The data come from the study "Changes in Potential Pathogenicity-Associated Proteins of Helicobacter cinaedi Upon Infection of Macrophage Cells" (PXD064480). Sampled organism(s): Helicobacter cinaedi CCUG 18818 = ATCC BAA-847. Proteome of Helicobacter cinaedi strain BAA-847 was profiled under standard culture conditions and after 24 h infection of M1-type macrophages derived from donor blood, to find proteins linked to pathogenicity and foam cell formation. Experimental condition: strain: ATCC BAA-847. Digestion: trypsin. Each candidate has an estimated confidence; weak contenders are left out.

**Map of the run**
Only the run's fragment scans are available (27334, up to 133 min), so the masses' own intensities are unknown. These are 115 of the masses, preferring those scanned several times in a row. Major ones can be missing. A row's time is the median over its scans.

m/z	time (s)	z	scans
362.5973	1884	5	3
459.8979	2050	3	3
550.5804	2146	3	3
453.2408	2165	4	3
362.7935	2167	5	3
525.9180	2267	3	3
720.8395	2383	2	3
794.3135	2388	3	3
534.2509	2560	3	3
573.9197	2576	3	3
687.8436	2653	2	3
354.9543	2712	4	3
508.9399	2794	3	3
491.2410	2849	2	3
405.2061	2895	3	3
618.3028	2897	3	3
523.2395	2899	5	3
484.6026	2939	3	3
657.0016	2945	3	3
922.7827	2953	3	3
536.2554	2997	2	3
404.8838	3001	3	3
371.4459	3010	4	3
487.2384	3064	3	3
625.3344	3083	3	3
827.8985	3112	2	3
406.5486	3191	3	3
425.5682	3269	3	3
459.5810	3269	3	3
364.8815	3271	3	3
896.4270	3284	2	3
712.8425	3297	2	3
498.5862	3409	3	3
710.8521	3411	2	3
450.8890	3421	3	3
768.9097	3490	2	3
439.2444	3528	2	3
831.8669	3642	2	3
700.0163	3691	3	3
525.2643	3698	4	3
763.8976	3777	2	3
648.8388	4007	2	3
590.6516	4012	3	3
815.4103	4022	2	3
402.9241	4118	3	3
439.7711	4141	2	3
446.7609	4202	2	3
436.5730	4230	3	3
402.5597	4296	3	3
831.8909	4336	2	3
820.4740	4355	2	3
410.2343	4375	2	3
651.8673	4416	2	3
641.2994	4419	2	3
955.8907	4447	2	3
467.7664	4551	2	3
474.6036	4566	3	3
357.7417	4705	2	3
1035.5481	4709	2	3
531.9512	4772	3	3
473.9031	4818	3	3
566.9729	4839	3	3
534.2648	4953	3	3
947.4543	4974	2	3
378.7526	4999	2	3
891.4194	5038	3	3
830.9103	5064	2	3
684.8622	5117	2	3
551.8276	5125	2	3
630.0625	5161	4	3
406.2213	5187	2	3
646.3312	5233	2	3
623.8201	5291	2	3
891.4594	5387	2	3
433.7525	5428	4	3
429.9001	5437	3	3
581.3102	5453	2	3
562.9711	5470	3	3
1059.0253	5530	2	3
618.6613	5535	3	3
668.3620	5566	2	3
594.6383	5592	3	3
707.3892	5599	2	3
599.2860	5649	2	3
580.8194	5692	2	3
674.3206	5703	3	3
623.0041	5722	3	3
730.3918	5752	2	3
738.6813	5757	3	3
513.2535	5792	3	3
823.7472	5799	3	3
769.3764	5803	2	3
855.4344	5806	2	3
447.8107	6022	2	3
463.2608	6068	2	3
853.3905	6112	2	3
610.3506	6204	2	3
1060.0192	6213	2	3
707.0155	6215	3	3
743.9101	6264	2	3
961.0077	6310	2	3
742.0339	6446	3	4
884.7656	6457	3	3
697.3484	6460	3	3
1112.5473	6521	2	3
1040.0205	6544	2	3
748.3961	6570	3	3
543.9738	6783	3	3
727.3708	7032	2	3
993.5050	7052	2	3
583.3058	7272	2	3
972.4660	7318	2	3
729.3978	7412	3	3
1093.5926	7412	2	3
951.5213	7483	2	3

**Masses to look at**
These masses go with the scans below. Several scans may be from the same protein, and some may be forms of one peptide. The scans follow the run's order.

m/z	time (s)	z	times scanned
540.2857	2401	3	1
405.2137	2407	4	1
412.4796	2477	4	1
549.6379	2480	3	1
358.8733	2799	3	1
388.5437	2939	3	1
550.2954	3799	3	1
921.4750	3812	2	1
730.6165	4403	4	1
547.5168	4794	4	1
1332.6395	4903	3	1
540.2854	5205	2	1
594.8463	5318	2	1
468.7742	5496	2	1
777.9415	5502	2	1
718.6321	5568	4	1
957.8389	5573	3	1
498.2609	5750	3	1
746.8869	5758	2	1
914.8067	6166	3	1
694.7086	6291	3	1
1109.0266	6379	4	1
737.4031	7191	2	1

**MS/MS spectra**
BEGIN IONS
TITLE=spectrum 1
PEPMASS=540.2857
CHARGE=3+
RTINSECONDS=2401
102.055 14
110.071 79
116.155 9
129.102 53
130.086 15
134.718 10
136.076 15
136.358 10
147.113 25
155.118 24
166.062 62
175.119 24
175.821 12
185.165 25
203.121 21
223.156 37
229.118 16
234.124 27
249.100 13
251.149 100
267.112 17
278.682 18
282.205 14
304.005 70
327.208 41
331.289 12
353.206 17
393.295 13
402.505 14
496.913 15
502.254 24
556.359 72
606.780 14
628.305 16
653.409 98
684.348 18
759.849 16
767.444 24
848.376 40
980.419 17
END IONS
Proposed sequence: IHIDENENPPKGVR isolated at M+1 85%; else something else 15%
Annotated peaks: 251.149 is b2, 653.409 is y6, 110.071 is imm. H, 556.359 is y5, 327.208 is y6(2+), 223.156 is a2, 175.119 is y1, 502.254 is y13(3+), 767.444 is y7, 684.348 is y12(2+), 278.682 is y5(2+), 229.118 is int ID, 102.055 is imm. E

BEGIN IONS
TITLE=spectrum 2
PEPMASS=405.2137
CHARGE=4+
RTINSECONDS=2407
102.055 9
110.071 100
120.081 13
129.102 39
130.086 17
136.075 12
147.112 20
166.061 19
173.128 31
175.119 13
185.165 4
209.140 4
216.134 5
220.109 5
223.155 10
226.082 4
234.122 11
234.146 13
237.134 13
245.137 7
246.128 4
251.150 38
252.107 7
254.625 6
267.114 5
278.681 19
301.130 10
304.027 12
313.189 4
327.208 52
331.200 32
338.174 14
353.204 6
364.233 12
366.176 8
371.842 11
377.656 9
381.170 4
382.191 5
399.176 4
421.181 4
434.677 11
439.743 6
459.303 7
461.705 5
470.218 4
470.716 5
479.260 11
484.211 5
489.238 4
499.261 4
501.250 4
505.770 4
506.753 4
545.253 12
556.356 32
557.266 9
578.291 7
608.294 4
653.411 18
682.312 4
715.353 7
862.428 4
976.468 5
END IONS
Proposed sequence: IHIDENENPPKGVR 99%
Annotated peaks: 110.071 is imm. H, 327.208 is y6(2+), 251.150 is b2, 556.356 is y5, 278.681 is y5(2+), 653.411 is y6, 175.119 is y1, 364.233 is b3, 479.260 is b4, 223.155 is a2, 102.055 is imm. E, 366.176 is int HID, 459.303 is y4, 439.743 is y8-18(2+), 608.294 is b5, 505.770 is y9(2+)

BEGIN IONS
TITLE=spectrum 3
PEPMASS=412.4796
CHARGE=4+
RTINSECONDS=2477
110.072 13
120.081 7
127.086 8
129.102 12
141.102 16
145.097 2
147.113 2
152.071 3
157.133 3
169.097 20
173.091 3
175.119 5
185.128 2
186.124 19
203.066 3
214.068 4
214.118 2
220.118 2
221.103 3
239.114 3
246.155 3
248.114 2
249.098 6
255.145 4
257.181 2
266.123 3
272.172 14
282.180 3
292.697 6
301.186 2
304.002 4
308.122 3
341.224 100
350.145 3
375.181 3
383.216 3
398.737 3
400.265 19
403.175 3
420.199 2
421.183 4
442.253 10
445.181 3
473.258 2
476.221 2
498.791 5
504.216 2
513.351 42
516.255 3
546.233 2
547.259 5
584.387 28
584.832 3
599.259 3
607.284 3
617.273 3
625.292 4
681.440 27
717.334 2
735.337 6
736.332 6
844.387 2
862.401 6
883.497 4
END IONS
Proposed sequence: NVQHTALSDPAIKPR 99%
Annotated peaks: 341.224 is y6(2+), 513.351 is y4, 584.387 is y5, 681.440 is y6, 169.097 is int PA, 186.124 is a2, 400.265 is y3, 141.102 is int PA-28, 272.172 is y2, 110.072 is imm. H, 442.253 is y8(2+), 292.697 is y5(2+), 175.119 is y1, 498.791 is y9(2+), 883.497 is y8, 255.145 is y2-17, 221.103 is int HT-18, 282.180 is int PAI, 398.737 is y7(2+), 203.066 is int SD, 584.832 is y11(2+), 239.114 is int HT, 157.133 is int AL-28, 173.091 is int TA, 266.123 is int QH, 145.097 is int TA-28, 257.181 is y4(2+), 185.128 is int AL, 214.118 is b2

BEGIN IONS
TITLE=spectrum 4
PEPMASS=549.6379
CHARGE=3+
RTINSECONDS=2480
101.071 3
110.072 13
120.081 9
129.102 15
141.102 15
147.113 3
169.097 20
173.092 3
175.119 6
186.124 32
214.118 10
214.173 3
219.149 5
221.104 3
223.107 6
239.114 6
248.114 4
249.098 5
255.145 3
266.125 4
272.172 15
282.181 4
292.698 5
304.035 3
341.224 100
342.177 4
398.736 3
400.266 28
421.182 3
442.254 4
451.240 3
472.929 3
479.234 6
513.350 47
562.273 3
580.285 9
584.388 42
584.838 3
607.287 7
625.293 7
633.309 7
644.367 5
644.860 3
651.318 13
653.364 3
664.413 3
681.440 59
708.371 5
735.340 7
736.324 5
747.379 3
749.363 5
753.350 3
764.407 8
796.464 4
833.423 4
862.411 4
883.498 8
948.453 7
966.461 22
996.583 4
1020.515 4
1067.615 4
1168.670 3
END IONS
The same neutral mass as scan 3, at another charge and at about the same time. Recurring here: scan 3's y5, y5(2+), y6, y6(2+), y7(2+), y8, y8(2+) and y11(2+).
Proposed sequence: NVQHTALSDPAIKPR 99%
Annotated peaks: 341.224 is y6(2+), 681.440 is y6, 513.350 is y4, 584.388 is y5, 186.124 is a2, 400.266 is y3, 966.461 is b9, 169.097 is int PA, 272.172 is y2, 141.102 is int PA-28, 110.072 is imm. H, 651.318 is b6, 214.118 is b2, 580.285 is b5, 883.498 is y8, 764.407 is b7, 633.309 is b6-18, 948.453 is b9-18, 479.234 is b4, 175.119 is y1, 239.114 is int HT, 292.698 is y5(2+), 644.367 is y12-18(2+), 342.177 is b3, 1067.615 is y10, 796.464 is y7, 282.181 is int PAI, 266.125 is int QH, 833.423 is b8-18, 996.583 is y9, 442.254 is y8(2+), 101.071 is imm. Q, 653.364 is y12(2+), 1168.670 is y11, 644.860 is y12-17(2+), 584.838 is y11(2+), 221.104 is int HT-18, 451.240 is a4, 398.736 is y7(2+), 173.092 is int TA, 664.413 is y6-17, 255.145 is y2-17, 747.379 is b7-17, 562.273 is b5-18

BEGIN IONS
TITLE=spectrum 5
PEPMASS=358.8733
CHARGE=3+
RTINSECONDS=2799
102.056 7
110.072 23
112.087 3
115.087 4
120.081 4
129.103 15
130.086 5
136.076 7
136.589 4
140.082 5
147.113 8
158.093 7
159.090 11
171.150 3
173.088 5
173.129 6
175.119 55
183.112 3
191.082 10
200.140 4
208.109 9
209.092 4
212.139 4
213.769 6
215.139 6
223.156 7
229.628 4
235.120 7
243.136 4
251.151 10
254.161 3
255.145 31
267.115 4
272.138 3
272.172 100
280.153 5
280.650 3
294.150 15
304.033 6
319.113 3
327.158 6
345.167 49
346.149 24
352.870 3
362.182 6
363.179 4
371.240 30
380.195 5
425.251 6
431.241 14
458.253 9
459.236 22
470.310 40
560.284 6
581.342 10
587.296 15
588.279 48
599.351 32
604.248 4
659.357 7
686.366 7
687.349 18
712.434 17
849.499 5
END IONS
Proposed sequence: QPHLEVVPR 99%
Annotated peaks: 272.172 is y2, 175.119 is y1, 345.167 is b3-18, 588.279 is b5-17, 470.310 is y4, 599.351 is y5, 255.145 is y2-17, 371.240 is y3, 346.149 is b3-17, 110.072 is imm. H, 459.236 is b4-17, 687.349 is b6-17, 712.434 is y6, 294.150 is b5-18(2+), 587.296 is b5-18, 251.151 is int HL, 581.342 is y5-18, 208.109 is b2-18, 458.253 is b4-18, 102.056 is imm. E, 235.120 is int PH, 158.093 is y1-17, 686.366 is b6-18, 223.156 is int HL-28, 362.182 is int HLE-18, 425.251 is y7(2+), 215.139 is int LE-28, 380.195 is int HLE, 173.088 is b3-18(2+), 849.499 is y7, 243.136 is int LE, 136.589 is y2(2+), 363.179 is b3, 209.092 is b2-17, 229.628 is b4-18(2+), 352.870 is parent-18(3+), 112.087 is imm. R-17, 254.161 is y2-18

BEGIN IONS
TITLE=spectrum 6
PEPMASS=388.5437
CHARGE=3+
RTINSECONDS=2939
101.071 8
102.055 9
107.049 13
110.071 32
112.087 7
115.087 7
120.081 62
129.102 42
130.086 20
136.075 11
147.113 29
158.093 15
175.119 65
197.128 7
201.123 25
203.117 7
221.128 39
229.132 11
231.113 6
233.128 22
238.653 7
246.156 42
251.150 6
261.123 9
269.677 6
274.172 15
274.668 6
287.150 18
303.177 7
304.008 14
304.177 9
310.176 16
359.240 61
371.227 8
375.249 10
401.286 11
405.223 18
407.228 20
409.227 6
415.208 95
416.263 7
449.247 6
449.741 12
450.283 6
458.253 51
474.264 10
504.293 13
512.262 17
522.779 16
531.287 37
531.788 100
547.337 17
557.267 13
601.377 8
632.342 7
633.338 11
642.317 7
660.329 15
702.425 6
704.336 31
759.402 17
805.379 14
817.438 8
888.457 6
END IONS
Proposed sequence: TFRVEGDIAR 99%
Annotated peaks: 531.788 is y9(2+), 175.119 is y1, 120.081 is imm. F, 359.240 is y3, 458.253 is y8(2+), 246.156 is y2, 221.128 is a2, 531.287 is y5, 405.223 is b3, 759.402 is y7, 522.779 is y9-18(2+), 660.329 is y6, 158.093 is y1-17, 805.379 is b7, 504.293 is b4, 449.741 is y8-17(2+), 633.338 is b5, 229.132 is y2-17, 474.264 is y4, 304.177 is int FR, 102.055 is imm. E, 112.087 is imm. R-17, 642.317 is y6-18, 203.117 is b3(2+), 449.247 is y8-18(2+), 231.113 is b2-18

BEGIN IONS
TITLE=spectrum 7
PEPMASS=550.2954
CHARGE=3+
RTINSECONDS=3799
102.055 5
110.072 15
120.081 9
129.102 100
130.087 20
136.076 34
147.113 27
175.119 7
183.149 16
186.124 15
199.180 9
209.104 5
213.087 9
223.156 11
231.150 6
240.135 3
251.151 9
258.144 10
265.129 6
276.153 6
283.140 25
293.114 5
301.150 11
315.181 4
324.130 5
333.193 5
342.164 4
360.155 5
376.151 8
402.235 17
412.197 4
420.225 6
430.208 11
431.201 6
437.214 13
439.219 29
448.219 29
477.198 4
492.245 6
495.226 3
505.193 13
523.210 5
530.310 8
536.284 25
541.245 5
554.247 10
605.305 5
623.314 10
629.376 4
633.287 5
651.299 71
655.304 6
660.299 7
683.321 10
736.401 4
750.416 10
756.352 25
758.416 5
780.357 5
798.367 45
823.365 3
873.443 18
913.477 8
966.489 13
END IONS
Proposed sequence: HILGDSLYGYKPSAK 99%
Annotated peaks: 129.102 is y1-18, 136.076 is imm. Y, 147.113 is y1, 536.284 is b5, 130.087 is y1-17, 402.235 is y4, 110.072 is imm. H, 223.156 is a2, 750.416 is y7, 623.314 is b6, 251.151 is b2, 913.477 is y8, 605.305 is b6-18, 736.401 is b7
Further peaks fit a co-eluting peptide: HADIVM(+15.99)PITTSYER/3 at m/z 550.27, with 175.119 is y1, 209.104 is b2, 324.130 is b3, 437.214 is b4, 655.304 is y5, 683.321 is b6, 756.352 is y6, 966.489 is y8

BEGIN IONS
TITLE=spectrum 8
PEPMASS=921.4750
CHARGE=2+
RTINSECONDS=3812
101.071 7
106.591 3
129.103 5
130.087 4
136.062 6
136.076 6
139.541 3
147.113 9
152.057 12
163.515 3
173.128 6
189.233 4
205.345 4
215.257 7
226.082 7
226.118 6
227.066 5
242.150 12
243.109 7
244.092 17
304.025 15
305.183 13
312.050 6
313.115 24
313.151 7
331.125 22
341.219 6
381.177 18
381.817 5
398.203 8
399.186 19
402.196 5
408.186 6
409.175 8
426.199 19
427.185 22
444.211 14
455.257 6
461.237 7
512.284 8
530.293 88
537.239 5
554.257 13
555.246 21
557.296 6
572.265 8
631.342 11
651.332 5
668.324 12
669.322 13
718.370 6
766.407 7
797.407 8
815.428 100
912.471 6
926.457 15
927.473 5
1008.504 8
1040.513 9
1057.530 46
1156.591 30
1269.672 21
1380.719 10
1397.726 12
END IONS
Proposed sequence: QDSIQLVNQPSTPQSAK isolated at M+1 99%
Annotated peaks: 815.428 is y8, 530.293 is y5, 1057.530 is y10, 1156.591 is y11, 313.115 is b3-18, 427.185 is b4-17, 331.125 is b3, 555.246 is b5-17, 1269.672 is y12, 426.199 is b4-18, 244.092 is b2, 926.457 is y9-17, 444.211 is b4, 554.257 is b5-18, 669.322 is b6-17 13C, 305.183 is y3, 668.324 is b6-17, 242.150 is int IQ, 1397.726 is y13, 631.342 is y6, 1380.719 is y13-17, 147.113 is y1, 1040.513 is y10-17, 512.284 is y5-18, 797.407 is y8-18, 572.265 is b5, 1008.504 is b9-18, 766.407 is b7-18, 313.151 is int QPS, 226.082 is b2-18, 243.109 is int NQ, 101.071 is a1, 718.370 is y7, 912.471 is parent-17(2+), 226.118 is int QP, 341.219 is int QLV, 129.103 is y1-18, 227.066 is b2-17, 130.087 is y1-17

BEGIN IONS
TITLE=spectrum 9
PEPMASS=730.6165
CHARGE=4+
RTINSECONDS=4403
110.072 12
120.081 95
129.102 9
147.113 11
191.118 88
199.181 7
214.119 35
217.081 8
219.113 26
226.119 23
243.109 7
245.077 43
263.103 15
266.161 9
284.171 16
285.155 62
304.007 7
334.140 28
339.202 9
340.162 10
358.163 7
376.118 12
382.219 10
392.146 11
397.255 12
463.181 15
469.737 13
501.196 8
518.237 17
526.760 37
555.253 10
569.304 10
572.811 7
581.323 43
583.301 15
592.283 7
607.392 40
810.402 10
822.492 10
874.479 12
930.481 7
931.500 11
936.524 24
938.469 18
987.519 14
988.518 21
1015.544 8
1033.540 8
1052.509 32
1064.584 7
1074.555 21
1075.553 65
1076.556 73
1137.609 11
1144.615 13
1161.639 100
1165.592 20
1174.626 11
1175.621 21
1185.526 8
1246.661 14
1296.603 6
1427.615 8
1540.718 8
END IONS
Proposed sequence: AFDEMPQRPTTEQNLPQNSQPILHK 90%
Annotated peaks: 1161.639 is y10, 120.081 is imm. F, 191.118 is a2, 581.323 is y10(2+), 245.077 is int DE, 607.392 is y5, 334.140 is b3, 219.113 is b2, 936.524 is y8, 226.119 is int PQ, 284.171 is y2, 263.103 is int FD, 463.181 is b4, 1144.615 is y10-17, 397.255 is y3, 110.072 is imm. H, 376.118 is int DEM, 147.113 is y1, 392.146 is int FDE, 340.162 is int PQN, 555.253 is int PQNSQ, 382.219 is int PQR, 129.102 is y1-18, 266.161 is y2-18, 339.202 is int LPQ, 217.081 is int DE-28, 572.811 is y10-17(2+), 1064.584 is y9, 243.109 is int QN

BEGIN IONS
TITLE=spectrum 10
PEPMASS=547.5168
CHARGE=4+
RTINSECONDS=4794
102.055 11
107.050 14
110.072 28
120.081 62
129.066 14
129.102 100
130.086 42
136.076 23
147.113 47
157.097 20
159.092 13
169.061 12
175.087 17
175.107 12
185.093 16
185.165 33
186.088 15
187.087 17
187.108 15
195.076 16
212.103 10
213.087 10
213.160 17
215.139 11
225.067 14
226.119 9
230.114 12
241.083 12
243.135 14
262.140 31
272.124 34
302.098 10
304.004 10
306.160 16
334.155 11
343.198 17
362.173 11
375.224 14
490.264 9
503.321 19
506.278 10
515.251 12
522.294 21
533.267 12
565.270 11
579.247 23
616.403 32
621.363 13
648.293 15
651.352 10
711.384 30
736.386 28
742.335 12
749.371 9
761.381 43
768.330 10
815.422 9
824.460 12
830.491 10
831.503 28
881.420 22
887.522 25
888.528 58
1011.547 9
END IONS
Proposed sequence: QETTTQAHYDFKDVFIDK isolated at M+1 90%
Annotated peaks: 129.102 is y1-18, 120.081 is imm. F, 147.113 is y1, 130.086 is y1-17, 262.140 is y2, 736.386 is y6, 110.072 is imm. H, 579.247 is b10-18(2+), 136.076 is imm. Y, 522.294 is y4, 343.198 is int KDV, 375.224 is y3, 621.363 is y5, 230.114 is a2, 241.083 is b2-17, 742.335 is b7-18, 515.251 is y17(4+), 102.055 is imm. E, 362.173 is int DVF, 506.278 is y8(2+), 490.264 is int FKDV, 749.371 is y12(2+), 1011.547 is y8

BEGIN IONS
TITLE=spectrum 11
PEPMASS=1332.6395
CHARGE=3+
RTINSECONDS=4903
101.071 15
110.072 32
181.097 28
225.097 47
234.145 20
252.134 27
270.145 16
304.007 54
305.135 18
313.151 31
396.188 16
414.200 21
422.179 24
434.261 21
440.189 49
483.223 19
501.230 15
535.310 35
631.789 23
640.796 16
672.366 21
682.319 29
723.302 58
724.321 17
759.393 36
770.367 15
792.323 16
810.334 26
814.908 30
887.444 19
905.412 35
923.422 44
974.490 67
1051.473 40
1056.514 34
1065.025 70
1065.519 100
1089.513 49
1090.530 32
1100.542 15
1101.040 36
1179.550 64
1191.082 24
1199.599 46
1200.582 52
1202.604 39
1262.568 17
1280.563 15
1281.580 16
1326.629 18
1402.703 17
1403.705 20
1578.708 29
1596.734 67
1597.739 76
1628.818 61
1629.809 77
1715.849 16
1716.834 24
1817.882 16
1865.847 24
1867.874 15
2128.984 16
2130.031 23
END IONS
Proposed sequence: HSQSPADSIQQTTSQPTAPSQTSPESLLDSQSHTSLSK isolated at M+2 99%
Annotated peaks: 1065.519 is y20(2+) 13C, 1629.809 is y15 13C, 1597.739 is b15 13C, 1065.025 is y20(2+), 974.490 is y9, 1596.734 is b15, 1179.550 is b11, 1628.818 is y15, 723.302 is b7, 1089.513 is y10, 440.189 is b4, 225.097 is b2, 1199.599 is y23(2+), 923.422 is b9, 1051.473 is b10, 1202.604 is y11, 1101.040 is y21(2+) 13C, 759.393 is y7, 535.310 is y5, 905.412 is b9-18, 1056.514 is y20-17(2+), 110.072 is imm. H, 313.151 is int QSP, 814.908 is y15(2+), 1578.708 is b15-18, 682.319 is b13-18(2+), 252.134 is int PTA-18, 810.334 is b8, 1191.082 is y23-17(2+), 422.179 is b4-18, 1865.847 is b18, 631.789 is b12-18(2+), 434.261 is y4, 672.366 is y6, 414.200 is int TSQP, 1403.705 is y13 13C, 234.145 is y2, 887.444 is y8, 1402.703 is y13, 1262.568 is b12-18, 270.145 is int PTA, 640.796 is b12(2+), 792.323 is b8-18, 1715.849 is y16, 1100.542 is y21(2+), 1280.563 is b12, 101.071 is imm. Q, 501.230 is int PSQTS

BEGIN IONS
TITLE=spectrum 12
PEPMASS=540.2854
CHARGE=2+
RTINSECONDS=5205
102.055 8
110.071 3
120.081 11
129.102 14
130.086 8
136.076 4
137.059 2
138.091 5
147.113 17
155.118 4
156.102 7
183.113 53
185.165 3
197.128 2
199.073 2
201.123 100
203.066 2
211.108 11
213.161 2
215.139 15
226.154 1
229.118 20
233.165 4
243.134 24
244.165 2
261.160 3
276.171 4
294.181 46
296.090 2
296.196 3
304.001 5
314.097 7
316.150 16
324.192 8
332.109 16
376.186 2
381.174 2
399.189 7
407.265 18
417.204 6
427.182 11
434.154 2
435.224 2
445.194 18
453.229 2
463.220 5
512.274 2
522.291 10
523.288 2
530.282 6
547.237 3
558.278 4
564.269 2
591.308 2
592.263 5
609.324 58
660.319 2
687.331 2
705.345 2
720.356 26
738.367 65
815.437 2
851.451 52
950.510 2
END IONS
Proposed sequence: EVLESDLFK 99%
Annotated peaks: 201.123 is a2, 738.367 is y6, 609.324 is y5, 851.451 is y7, 294.181 is y2, 720.356 is y6-18, 243.134 is int LE, 229.118 is b2, 407.265 is y3, 445.194 is int LESD, 147.113 is y1, 316.150 is int SDL, 332.109 is int ESD, 215.139 is int LE-28, 129.102 is y1-18, 211.108 is b2-18, 120.081 is imm. F, 522.291 is y4, 102.055 is a1, 130.086 is y1-17, 324.192 is b3-18, 314.097 is int ESD-18, 530.282 is a5, 463.220 is int SDLF, 276.171 is y2-18, 233.165 is int LF-28, 558.278 is b5, 185.165 is int VL-28, 261.160 is int LF, 213.161 is int VL, 376.186 is int DLF, 591.308 is y5-18, 950.510 is y8, 203.066 is int SD

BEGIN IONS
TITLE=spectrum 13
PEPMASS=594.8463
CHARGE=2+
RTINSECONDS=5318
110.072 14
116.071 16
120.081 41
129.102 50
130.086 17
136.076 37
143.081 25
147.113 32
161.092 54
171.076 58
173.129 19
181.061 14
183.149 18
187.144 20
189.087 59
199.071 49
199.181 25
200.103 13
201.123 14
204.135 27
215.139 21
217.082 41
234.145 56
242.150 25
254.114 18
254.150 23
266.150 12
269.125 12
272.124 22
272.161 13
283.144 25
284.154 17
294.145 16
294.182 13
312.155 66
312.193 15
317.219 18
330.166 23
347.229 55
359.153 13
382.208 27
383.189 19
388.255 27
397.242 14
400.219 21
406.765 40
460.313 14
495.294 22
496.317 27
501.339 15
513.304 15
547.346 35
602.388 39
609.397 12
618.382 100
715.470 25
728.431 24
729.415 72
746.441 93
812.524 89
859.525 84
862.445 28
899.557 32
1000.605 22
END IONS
Proposed sequence: TSTSPLTLALGK 99%
Annotated peaks: 812.524 is y8, 189.087 is b2, 171.076 is b2-18, 161.092 is a2, 129.102 is y1-18, 406.765 is y8(2+), 602.388 is y6, 147.113 is y1, 899.557 is y9, 388.255 is y4, 204.135 is y2, 242.150 is int ALG, 715.470 is y7, 272.124 is b3-18, 1000.605 is y10, 317.219 is y3, 130.086 is y1-17, 501.339 is y5, 312.193 is int PLT, 359.153 is b4-18, 294.182 is int PLT-18, 609.397 is int PLTLAL
Further peaks fit a co-eluting peptide: ESIIQASILSK/2 at m/z 594.85, with 217.082 is b2, 234.145 is y2, 330.166 is b3, 347.229 is y3, 460.313 is y4, 547.346 is y5, 618.382 is y6, 746.441 is y7, 859.525 is y8

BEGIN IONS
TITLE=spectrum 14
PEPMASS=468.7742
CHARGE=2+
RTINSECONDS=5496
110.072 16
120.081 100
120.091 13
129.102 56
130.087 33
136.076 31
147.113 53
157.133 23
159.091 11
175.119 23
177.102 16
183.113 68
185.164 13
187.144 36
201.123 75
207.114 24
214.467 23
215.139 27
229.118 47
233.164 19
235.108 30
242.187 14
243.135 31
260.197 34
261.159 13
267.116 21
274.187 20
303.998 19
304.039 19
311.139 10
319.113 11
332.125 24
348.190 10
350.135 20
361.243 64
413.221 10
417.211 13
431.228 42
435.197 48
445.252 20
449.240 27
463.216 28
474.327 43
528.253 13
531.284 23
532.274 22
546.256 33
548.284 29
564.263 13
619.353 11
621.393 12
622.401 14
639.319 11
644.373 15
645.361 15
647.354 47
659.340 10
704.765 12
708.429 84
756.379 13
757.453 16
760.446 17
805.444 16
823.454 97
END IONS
Proposed sequence: LDSFLTLK 99%
Annotated peaks: 120.081 is imm. F, 823.454 is y7, 708.429 is y6, 201.123 is a2, 361.243 is y3, 129.102 is y1-18, 147.113 is y1, 229.118 is b2, 474.327 is y4, 260.197 is y2, 130.087 is y1-17, 463.216 is b4, 449.240 is int SFLT, 332.125 is int DSF-18, 350.135 is int DSF, 805.444 is y7-18, 242.187 is y2-18, 621.393 is y5, 348.190 is int SFL, 659.340 is b6-18

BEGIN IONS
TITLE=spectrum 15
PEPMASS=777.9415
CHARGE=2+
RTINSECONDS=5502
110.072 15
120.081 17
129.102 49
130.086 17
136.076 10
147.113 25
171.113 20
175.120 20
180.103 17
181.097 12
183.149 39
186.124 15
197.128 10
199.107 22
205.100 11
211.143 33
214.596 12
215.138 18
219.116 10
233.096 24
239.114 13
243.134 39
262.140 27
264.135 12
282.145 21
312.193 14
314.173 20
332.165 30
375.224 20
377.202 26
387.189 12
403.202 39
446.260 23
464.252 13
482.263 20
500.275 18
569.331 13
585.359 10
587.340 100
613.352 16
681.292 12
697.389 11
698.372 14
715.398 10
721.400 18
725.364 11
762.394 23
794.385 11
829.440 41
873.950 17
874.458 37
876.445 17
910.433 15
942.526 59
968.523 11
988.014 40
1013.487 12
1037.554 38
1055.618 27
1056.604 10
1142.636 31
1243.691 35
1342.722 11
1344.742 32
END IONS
Proposed sequence: LPTTSLLNQPLTEK 99%
Annotated peaks: 587.340 is y5, 942.526 is y8, 129.102 is y1-18, 829.440 is y7, 183.149 is a2, 1243.691 is y11, 211.143 is b2, 1344.742 is y12, 1142.636 is y10, 1055.618 is y9, 377.202 is y3, 147.113 is y1, 199.107 is int PT, 171.113 is int PT-28, 482.263 is b5-18, 215.138 is int LT, 721.400 is y13(2+), 500.275 is b5, 130.086 is y1-17, 613.352 is b6, 312.193 is b3, 698.372 is y6-17, 569.331 is y5-18, 181.097 is int PT-18, 387.189 is int PTTS, 697.389 is y6-18, 197.128 is int LT-18, 585.359 is a6, 715.398 is y6

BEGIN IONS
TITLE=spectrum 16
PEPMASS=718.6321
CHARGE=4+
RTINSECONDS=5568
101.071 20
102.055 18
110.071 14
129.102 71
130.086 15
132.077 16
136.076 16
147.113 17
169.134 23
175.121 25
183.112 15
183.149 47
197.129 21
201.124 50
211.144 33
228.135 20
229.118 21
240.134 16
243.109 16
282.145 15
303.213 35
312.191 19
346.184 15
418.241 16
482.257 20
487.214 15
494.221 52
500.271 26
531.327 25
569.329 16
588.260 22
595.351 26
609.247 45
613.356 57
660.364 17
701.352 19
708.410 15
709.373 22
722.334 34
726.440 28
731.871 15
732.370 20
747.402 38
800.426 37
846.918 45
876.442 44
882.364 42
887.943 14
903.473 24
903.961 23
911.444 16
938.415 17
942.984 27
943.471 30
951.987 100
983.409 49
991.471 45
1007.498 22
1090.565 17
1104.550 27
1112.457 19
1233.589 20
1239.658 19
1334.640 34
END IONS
Proposed sequence: LPTTSLLNQPLTEKTEIDESEIDRK isolated at M+1 98%
Annotated peaks: 951.987 is y16(2+), 129.102 is y1-18, 613.356 is b6, 201.124 is int SL, 183.149 is a2, 846.918 is y14(2+), 991.471 is y8, 876.442 is y7, 747.402 is y6, 303.213 is y2, 1334.640 is y11, 211.144 is b2, 943.471 is y16-17(2+), 726.440 is b7, 1104.550 is y9, 942.984 is y16-18(2+), 500.271 is b5, 595.351 is b6-18, 531.327 is y4, 1007.498 is y17-17(2+), 229.118 is int ID, 1233.589 is y10, 101.071 is imm. Q, 228.135 is int LN, 482.257 is b5-18, 732.370 is y12(2+) 13C, 312.191 is b3, 102.055 is imm. E, 660.364 is y5, 147.113 is y1, 418.241 is y3, 569.329 is int PLTEK, 243.109 is int NQ, 130.086 is y1-17, 183.112 is int SL-18, 731.871 is y12(2+)

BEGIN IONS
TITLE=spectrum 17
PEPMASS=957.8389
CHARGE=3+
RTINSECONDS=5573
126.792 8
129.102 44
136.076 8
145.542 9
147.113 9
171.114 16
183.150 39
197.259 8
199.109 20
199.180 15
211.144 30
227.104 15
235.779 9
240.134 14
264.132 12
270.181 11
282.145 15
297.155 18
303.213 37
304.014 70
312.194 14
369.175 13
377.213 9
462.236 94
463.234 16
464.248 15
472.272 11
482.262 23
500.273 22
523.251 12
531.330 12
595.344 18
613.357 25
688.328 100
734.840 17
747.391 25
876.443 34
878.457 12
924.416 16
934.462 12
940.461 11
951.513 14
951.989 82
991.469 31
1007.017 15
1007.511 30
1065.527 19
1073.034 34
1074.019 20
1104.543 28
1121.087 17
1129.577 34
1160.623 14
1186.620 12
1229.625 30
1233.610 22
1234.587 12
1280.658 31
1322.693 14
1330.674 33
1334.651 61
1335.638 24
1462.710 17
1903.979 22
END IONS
Proposed sequence: LPTTSLLNQPLTEKTEIDESEIDRK isolated at M+1 99%
Annotated peaks: 951.989 is y16(2+), 1334.651 is y11, 129.102 is y1-18, 183.150 is a2, 303.213 is y2, 1073.034 is y18(2+), 876.443 is y7, 1129.577 is y19(2+), 1330.674 is y23(2+), 991.469 is y8, 1007.511 is y17-17(2+), 1229.625 is y21(2+), 211.144 is b2, 1104.543 is y9, 613.357 is b6, 747.391 is y6, 482.262 is b5-18, 500.273 is b5, 1233.610 is y10, 199.109 is int PT, 595.344 is b6-18, 1121.087 is y19-17(2+), 1462.710 is y12, 171.114 is int PT-28, 1007.017 is y17-18(2+), 951.513 is parent-18(3+), 312.194 is b3, 531.330 is y4, 147.113 is y1

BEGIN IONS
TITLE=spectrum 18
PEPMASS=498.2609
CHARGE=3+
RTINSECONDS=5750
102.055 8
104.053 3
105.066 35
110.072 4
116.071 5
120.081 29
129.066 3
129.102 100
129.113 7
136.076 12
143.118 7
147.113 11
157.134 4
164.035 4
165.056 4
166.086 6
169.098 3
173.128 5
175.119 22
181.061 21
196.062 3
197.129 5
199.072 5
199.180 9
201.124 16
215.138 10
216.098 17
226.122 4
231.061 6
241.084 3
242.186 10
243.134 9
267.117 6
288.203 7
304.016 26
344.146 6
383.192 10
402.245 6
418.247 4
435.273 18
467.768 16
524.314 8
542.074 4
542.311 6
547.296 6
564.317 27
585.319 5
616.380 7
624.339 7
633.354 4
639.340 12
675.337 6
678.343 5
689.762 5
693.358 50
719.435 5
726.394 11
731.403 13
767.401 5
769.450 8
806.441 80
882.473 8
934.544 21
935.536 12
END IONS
Proposed sequence: SQDDLKLEEFLR 99%
Annotated peaks: 806.441 is y6, 693.358 is y5, 120.081 is imm. F, 564.317 is y4, 175.119 is y1, 934.544 is y7, 435.273 is y3, 216.098 is b2, 467.768 is y7(2+), 639.340 is y10(2+), 215.138 is int LE-28, 242.186 is int LK, 243.134 is int LE, 102.055 is imm. E, 524.314 is y8(2+), 129.113 is imm. R, 288.203 is y2, 344.146 is int DDL, 231.061 is int DD, 199.072 is b2-17, 418.247 is y3-17

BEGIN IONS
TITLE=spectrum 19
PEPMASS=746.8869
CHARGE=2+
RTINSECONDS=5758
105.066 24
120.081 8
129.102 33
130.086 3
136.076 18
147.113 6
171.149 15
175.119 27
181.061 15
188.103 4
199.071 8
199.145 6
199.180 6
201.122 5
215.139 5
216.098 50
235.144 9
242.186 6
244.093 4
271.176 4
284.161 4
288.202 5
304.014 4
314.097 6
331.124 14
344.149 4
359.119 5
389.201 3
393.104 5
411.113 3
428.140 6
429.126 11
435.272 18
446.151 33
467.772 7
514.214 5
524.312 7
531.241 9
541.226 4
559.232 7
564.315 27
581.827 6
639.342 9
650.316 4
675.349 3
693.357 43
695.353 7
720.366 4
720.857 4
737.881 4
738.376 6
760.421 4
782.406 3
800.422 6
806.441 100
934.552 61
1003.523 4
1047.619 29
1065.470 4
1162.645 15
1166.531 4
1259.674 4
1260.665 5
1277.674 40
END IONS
The same neutral mass as scan 18, in a different charge state and at about the same time. Shared peaks include scan 18's y2, y3, y4, y5, y6, y7(2+), y8(2+) and y10(2+).
Proposed sequence: SQDDLKLEEFLR 99%
Annotated peaks: 806.441 is y6, 216.098 is b2, 693.357 is y5, 1277.674 is y10, 446.151 is b4, 1047.619 is y8, 175.119 is y1, 564.315 is y4, 435.272 is y3, 1162.645 is y9, 331.124 is b3, 429.126 is b4-17, 531.241 is a5, 639.342 is y10(2+), 199.071 is b2-17, 120.081 is imm. F, 524.312 is y8(2+), 467.772 is y7(2+), 559.232 is b5, 800.422 is b7, 581.827 is y9(2+), 428.140 is b4-18, 314.097 is b3-17, 738.376 is parent-17(2+), 242.186 is int LK, 359.119 is int QDD, 288.202 is y2, 1259.674 is y10-18, 737.881 is parent-18(2+), 271.176 is y2-17, 188.103 is a2, 541.226 is b5-18, 244.093 is int QD, 782.406 is b7-18, 675.349 is y5-18

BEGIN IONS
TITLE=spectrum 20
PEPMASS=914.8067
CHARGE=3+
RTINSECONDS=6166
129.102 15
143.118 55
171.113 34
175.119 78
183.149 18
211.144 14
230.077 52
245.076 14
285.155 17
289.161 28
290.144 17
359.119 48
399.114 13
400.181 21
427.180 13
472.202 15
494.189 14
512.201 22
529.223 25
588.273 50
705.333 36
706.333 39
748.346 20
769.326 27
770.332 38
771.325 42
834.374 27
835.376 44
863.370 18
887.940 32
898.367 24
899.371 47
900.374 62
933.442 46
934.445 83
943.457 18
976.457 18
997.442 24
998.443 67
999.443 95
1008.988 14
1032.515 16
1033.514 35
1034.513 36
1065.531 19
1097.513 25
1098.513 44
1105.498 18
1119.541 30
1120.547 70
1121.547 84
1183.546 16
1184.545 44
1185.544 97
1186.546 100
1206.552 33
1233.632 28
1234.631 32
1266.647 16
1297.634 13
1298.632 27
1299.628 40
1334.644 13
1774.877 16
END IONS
Against scan 15, this peptide measures about 1187.53 Da heavier. The peaks in common include that scan's b2. Moved by the same mass: scan 15's y1 to 1334.644 (y11 here), y5 to 1774.877 (y15 here).
Proposed sequence: LPTTSLLNQPLTEKTEIDESEIDR 99%
Annotated peaks: 175.119 is y1, 1206.552 is y10, 887.940 is y15(2+), 748.346 is y6, 1065.531 is y18(2+), 976.457 is y8, 943.457 is y16-17(2+), 863.370 is y7, 183.149 is a2, 1105.498 is y9, 290.144 is y2, 1266.647 is y22(2+), 1774.877 is y15, 211.144 is b2, 1008.988 is y17(2+), 1334.644 is y11

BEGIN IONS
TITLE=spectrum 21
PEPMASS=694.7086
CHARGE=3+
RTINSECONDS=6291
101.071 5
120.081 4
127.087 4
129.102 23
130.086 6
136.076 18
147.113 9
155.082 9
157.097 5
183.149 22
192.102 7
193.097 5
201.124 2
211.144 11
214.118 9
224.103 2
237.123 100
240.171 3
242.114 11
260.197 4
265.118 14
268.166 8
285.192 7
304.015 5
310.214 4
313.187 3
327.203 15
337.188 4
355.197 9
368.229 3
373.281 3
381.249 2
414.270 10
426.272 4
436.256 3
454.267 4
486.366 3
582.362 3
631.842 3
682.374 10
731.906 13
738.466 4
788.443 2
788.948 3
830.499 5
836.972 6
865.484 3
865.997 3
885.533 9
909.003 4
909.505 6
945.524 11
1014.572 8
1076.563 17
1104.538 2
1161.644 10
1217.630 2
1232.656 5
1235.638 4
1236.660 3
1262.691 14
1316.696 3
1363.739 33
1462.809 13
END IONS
Proposed sequence: TYSGPIVTTFEFRPAPGIK isolated at M+1 99%
Annotated peaks: 237.123 is a2, 1363.739 is y12, 129.102 is y1-18, 183.149 is int PI-28, 136.076 is imm. Y, 265.118 is b2, 1262.691 is y11, 1462.809 is y13, 731.906 is y13(2+), 211.144 is int PI, 242.114 is int SGP, 1161.644 is y10, 682.374 is y12(2+), 414.270 is y4, 147.113 is y1, 155.082 is int GP, 355.197 is int SGPI, 885.533 is y8, 1014.572 is y9, 268.166 is int GPI, 130.086 is y1-17, 909.505 is y17(2+) 13C, 836.972 is y15(2+), 127.087 is int GP-28, 909.003 is y17(2+), 738.466 is y7, 310.214 is int PIV, 260.197 is y2, 120.081 is imm. F, 865.484 is y16(2+), 631.842 is y11(2+), 582.362 is y6, 788.948 is y14(2+) 13C, 436.256 is int PAPGI, 224.103 is int SGP-18, 788.443 is y14(2+), 201.124 is int VT

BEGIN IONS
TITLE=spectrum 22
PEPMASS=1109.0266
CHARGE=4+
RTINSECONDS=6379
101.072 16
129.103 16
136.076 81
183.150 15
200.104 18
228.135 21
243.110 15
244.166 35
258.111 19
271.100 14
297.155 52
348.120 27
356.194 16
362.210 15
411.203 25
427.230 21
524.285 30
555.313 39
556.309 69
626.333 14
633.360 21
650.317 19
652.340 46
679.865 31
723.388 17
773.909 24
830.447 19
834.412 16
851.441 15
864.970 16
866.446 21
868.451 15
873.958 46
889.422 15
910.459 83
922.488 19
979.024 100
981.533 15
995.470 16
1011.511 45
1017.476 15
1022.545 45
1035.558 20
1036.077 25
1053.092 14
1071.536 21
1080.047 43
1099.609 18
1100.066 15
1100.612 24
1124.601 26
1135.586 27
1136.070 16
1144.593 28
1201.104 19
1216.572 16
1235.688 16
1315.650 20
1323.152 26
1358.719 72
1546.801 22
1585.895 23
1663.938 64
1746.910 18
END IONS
Proposed sequence: DSYPAQNLQAQVQESQDENQDSPISISTPHLTPQEPNTPK isolated at M+1 85%; else something else 15%
Annotated peaks: 979.024 is y18(2+), 910.459 is y8, 136.076 is imm. Y, 1358.719 is y12, 556.309 is y5, 297.155 is int PAQ, 873.958 is y16(2+), 1022.545 is y19(2+), 1011.511 is y9, 1080.047 is y20(2+), 244.166 is y2, 679.865 is y12(2+), 524.285 is int PAQNL, 348.120 is b3-18, 1135.586 is y21-17(2+), 1124.601 is y10, 1323.152 is y24(2+), 411.203 is int PAQN, 773.909 is y14(2+), 1546.801 is y14, 1071.536 is y20-17(2+), 228.135 is int NL, 427.230 is int AQNL, 1315.650 is b12, 258.111 is int QE, 1201.104 is y22(2+), 830.447 is y15(2+), 1746.910 is y16, 200.104 is int AQ, 864.970 is y16-18(2+), 356.194 is int QNL, 101.072 is imm. Q, 129.103 is y1-18, 1216.572 is b11, 1017.476 is b9, 889.422 is b8, 243.110 is int QN

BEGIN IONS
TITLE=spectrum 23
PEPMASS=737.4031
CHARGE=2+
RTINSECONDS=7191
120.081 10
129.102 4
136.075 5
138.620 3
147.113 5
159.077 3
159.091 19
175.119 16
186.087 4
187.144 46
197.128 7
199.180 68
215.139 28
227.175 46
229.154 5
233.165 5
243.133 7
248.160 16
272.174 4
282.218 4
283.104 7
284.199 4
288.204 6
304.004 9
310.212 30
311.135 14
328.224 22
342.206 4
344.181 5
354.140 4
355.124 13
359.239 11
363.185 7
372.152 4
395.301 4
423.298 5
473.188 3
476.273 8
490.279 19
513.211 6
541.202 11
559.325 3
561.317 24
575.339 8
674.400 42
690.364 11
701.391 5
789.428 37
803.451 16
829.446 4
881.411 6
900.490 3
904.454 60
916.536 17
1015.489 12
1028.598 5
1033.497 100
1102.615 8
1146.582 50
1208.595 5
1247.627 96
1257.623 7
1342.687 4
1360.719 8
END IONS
Proposed sequence: ILTLEDDLAMALR 99%
Annotated peaks: 1033.497 is y9, 1247.627 is y11, 199.180 is a2, 904.454 is y8, 1146.582 is y10, 227.175 is b2, 187.144 is int LT-28, 674.400 is y6, 789.428 is y7, 310.212 is b3-18, 215.139 is int LT, 561.317 is y5, 328.224 is b3, 490.279 is y4, 175.119 is y1, 1015.489 is y9-18, 359.239 is y3, 1360.719 is y12, 197.128 is int LT-18, 243.133 is int LE, 288.204 is y2, 344.181 is int TLE, 423.298 is b4-18, 473.188 is int LEDD

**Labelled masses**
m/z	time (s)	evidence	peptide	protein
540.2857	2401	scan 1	IHIDENENPPKGVR isolated at M+1	RNA pseudouridylate synthase (A0AAI8MPL4)
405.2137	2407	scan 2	IHIDENENPPKGVR	RNA pseudouridylate synthase (A0AAI8MPL4)
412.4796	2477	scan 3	NVQHTALSDPAIKPR	FtsK/SpoIIIE
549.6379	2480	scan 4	NVQHTALSDPAIKPR	FtsK/SpoIIIE
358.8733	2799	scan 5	QPHLEVVPR	FtsK/SpoIIIE
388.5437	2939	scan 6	TFRVEGDIAR	FtsK/SpoIIIE
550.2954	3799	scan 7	HILGDSLYGYKPSAK	RNA pseudouridylate synthase (A0AAI8MPL4)
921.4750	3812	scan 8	QDSIQLVNQPSTPQSAK isolated at M+1	FtsK/SpoIIIE
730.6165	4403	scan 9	AFDEMPQRPTTEQNLPQNSQPILHK	FtsK/SpoIIIE
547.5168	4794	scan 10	QETTTQAHYDFKDVFIDK isolated at M+1	FtsK/SpoIIIE
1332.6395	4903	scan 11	HSQSPADSIQQTTSQPTAPSQTSPESLLDSQSHTSLSK isolated at M+2	FtsK/SpoIIIE
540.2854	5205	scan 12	EVLESDLFK	FtsK/SpoIIIE
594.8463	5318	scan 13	TSTSPLTLALGK	FtsK/SpoIIIE
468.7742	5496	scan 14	LDSFLTLK	RNA pseudouridylate synthase (A0AAI8MPL4)
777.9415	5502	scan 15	LPTTSLLNQPLTEK	FtsK/SpoIIIE
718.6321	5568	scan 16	LPTTSLLNQPLTEKTEIDESEIDRK isolated at M+1	FtsK/SpoIIIE
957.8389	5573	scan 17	LPTTSLLNQPLTEKTEIDESEIDRK isolated at M+1	FtsK/SpoIIIE
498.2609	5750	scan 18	SQDDLKLEEFLR	FtsK/SpoIIIE
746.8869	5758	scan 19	SQDDLKLEEFLR	FtsK/SpoIIIE
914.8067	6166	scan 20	LPTTSLLNQPLTEKTEIDESEIDR	FtsK/SpoIIIE
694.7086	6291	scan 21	TYSGPIVTTFEFRPAPGIK isolated at M+1	FtsK/SpoIIIE
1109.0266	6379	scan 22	DSYPAQNLQAQVQESQDENQDSPISISTPHLTPQEPNTPK isolated at M+1	FtsK/SpoIIIE
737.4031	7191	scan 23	ILTLEDDLAMALR	FtsK/SpoIIIE

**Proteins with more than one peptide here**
- Scans 1, 2, 7 and 14: 3 peptides of RNA pseudouridylate synthase (HCBAA847_1906, A0AAI8MPL4). These scans cover residues 23-30, 218-231 and 273-287 of its 359 residues.
- Scans 3, 4, 5, 6, 8, 9, 10, 11, 12, 13, 15, 16, 17, 18, 19, 20, 21, 22 and 23: 16 peptides of DNA segregation ATPase (FtsK/SpoIIIE, A0AAI8QH95). These scans cover residues 187-290, 303-372, 614-638, 648-676, 680-692 and 724-744 of its 1076 residues.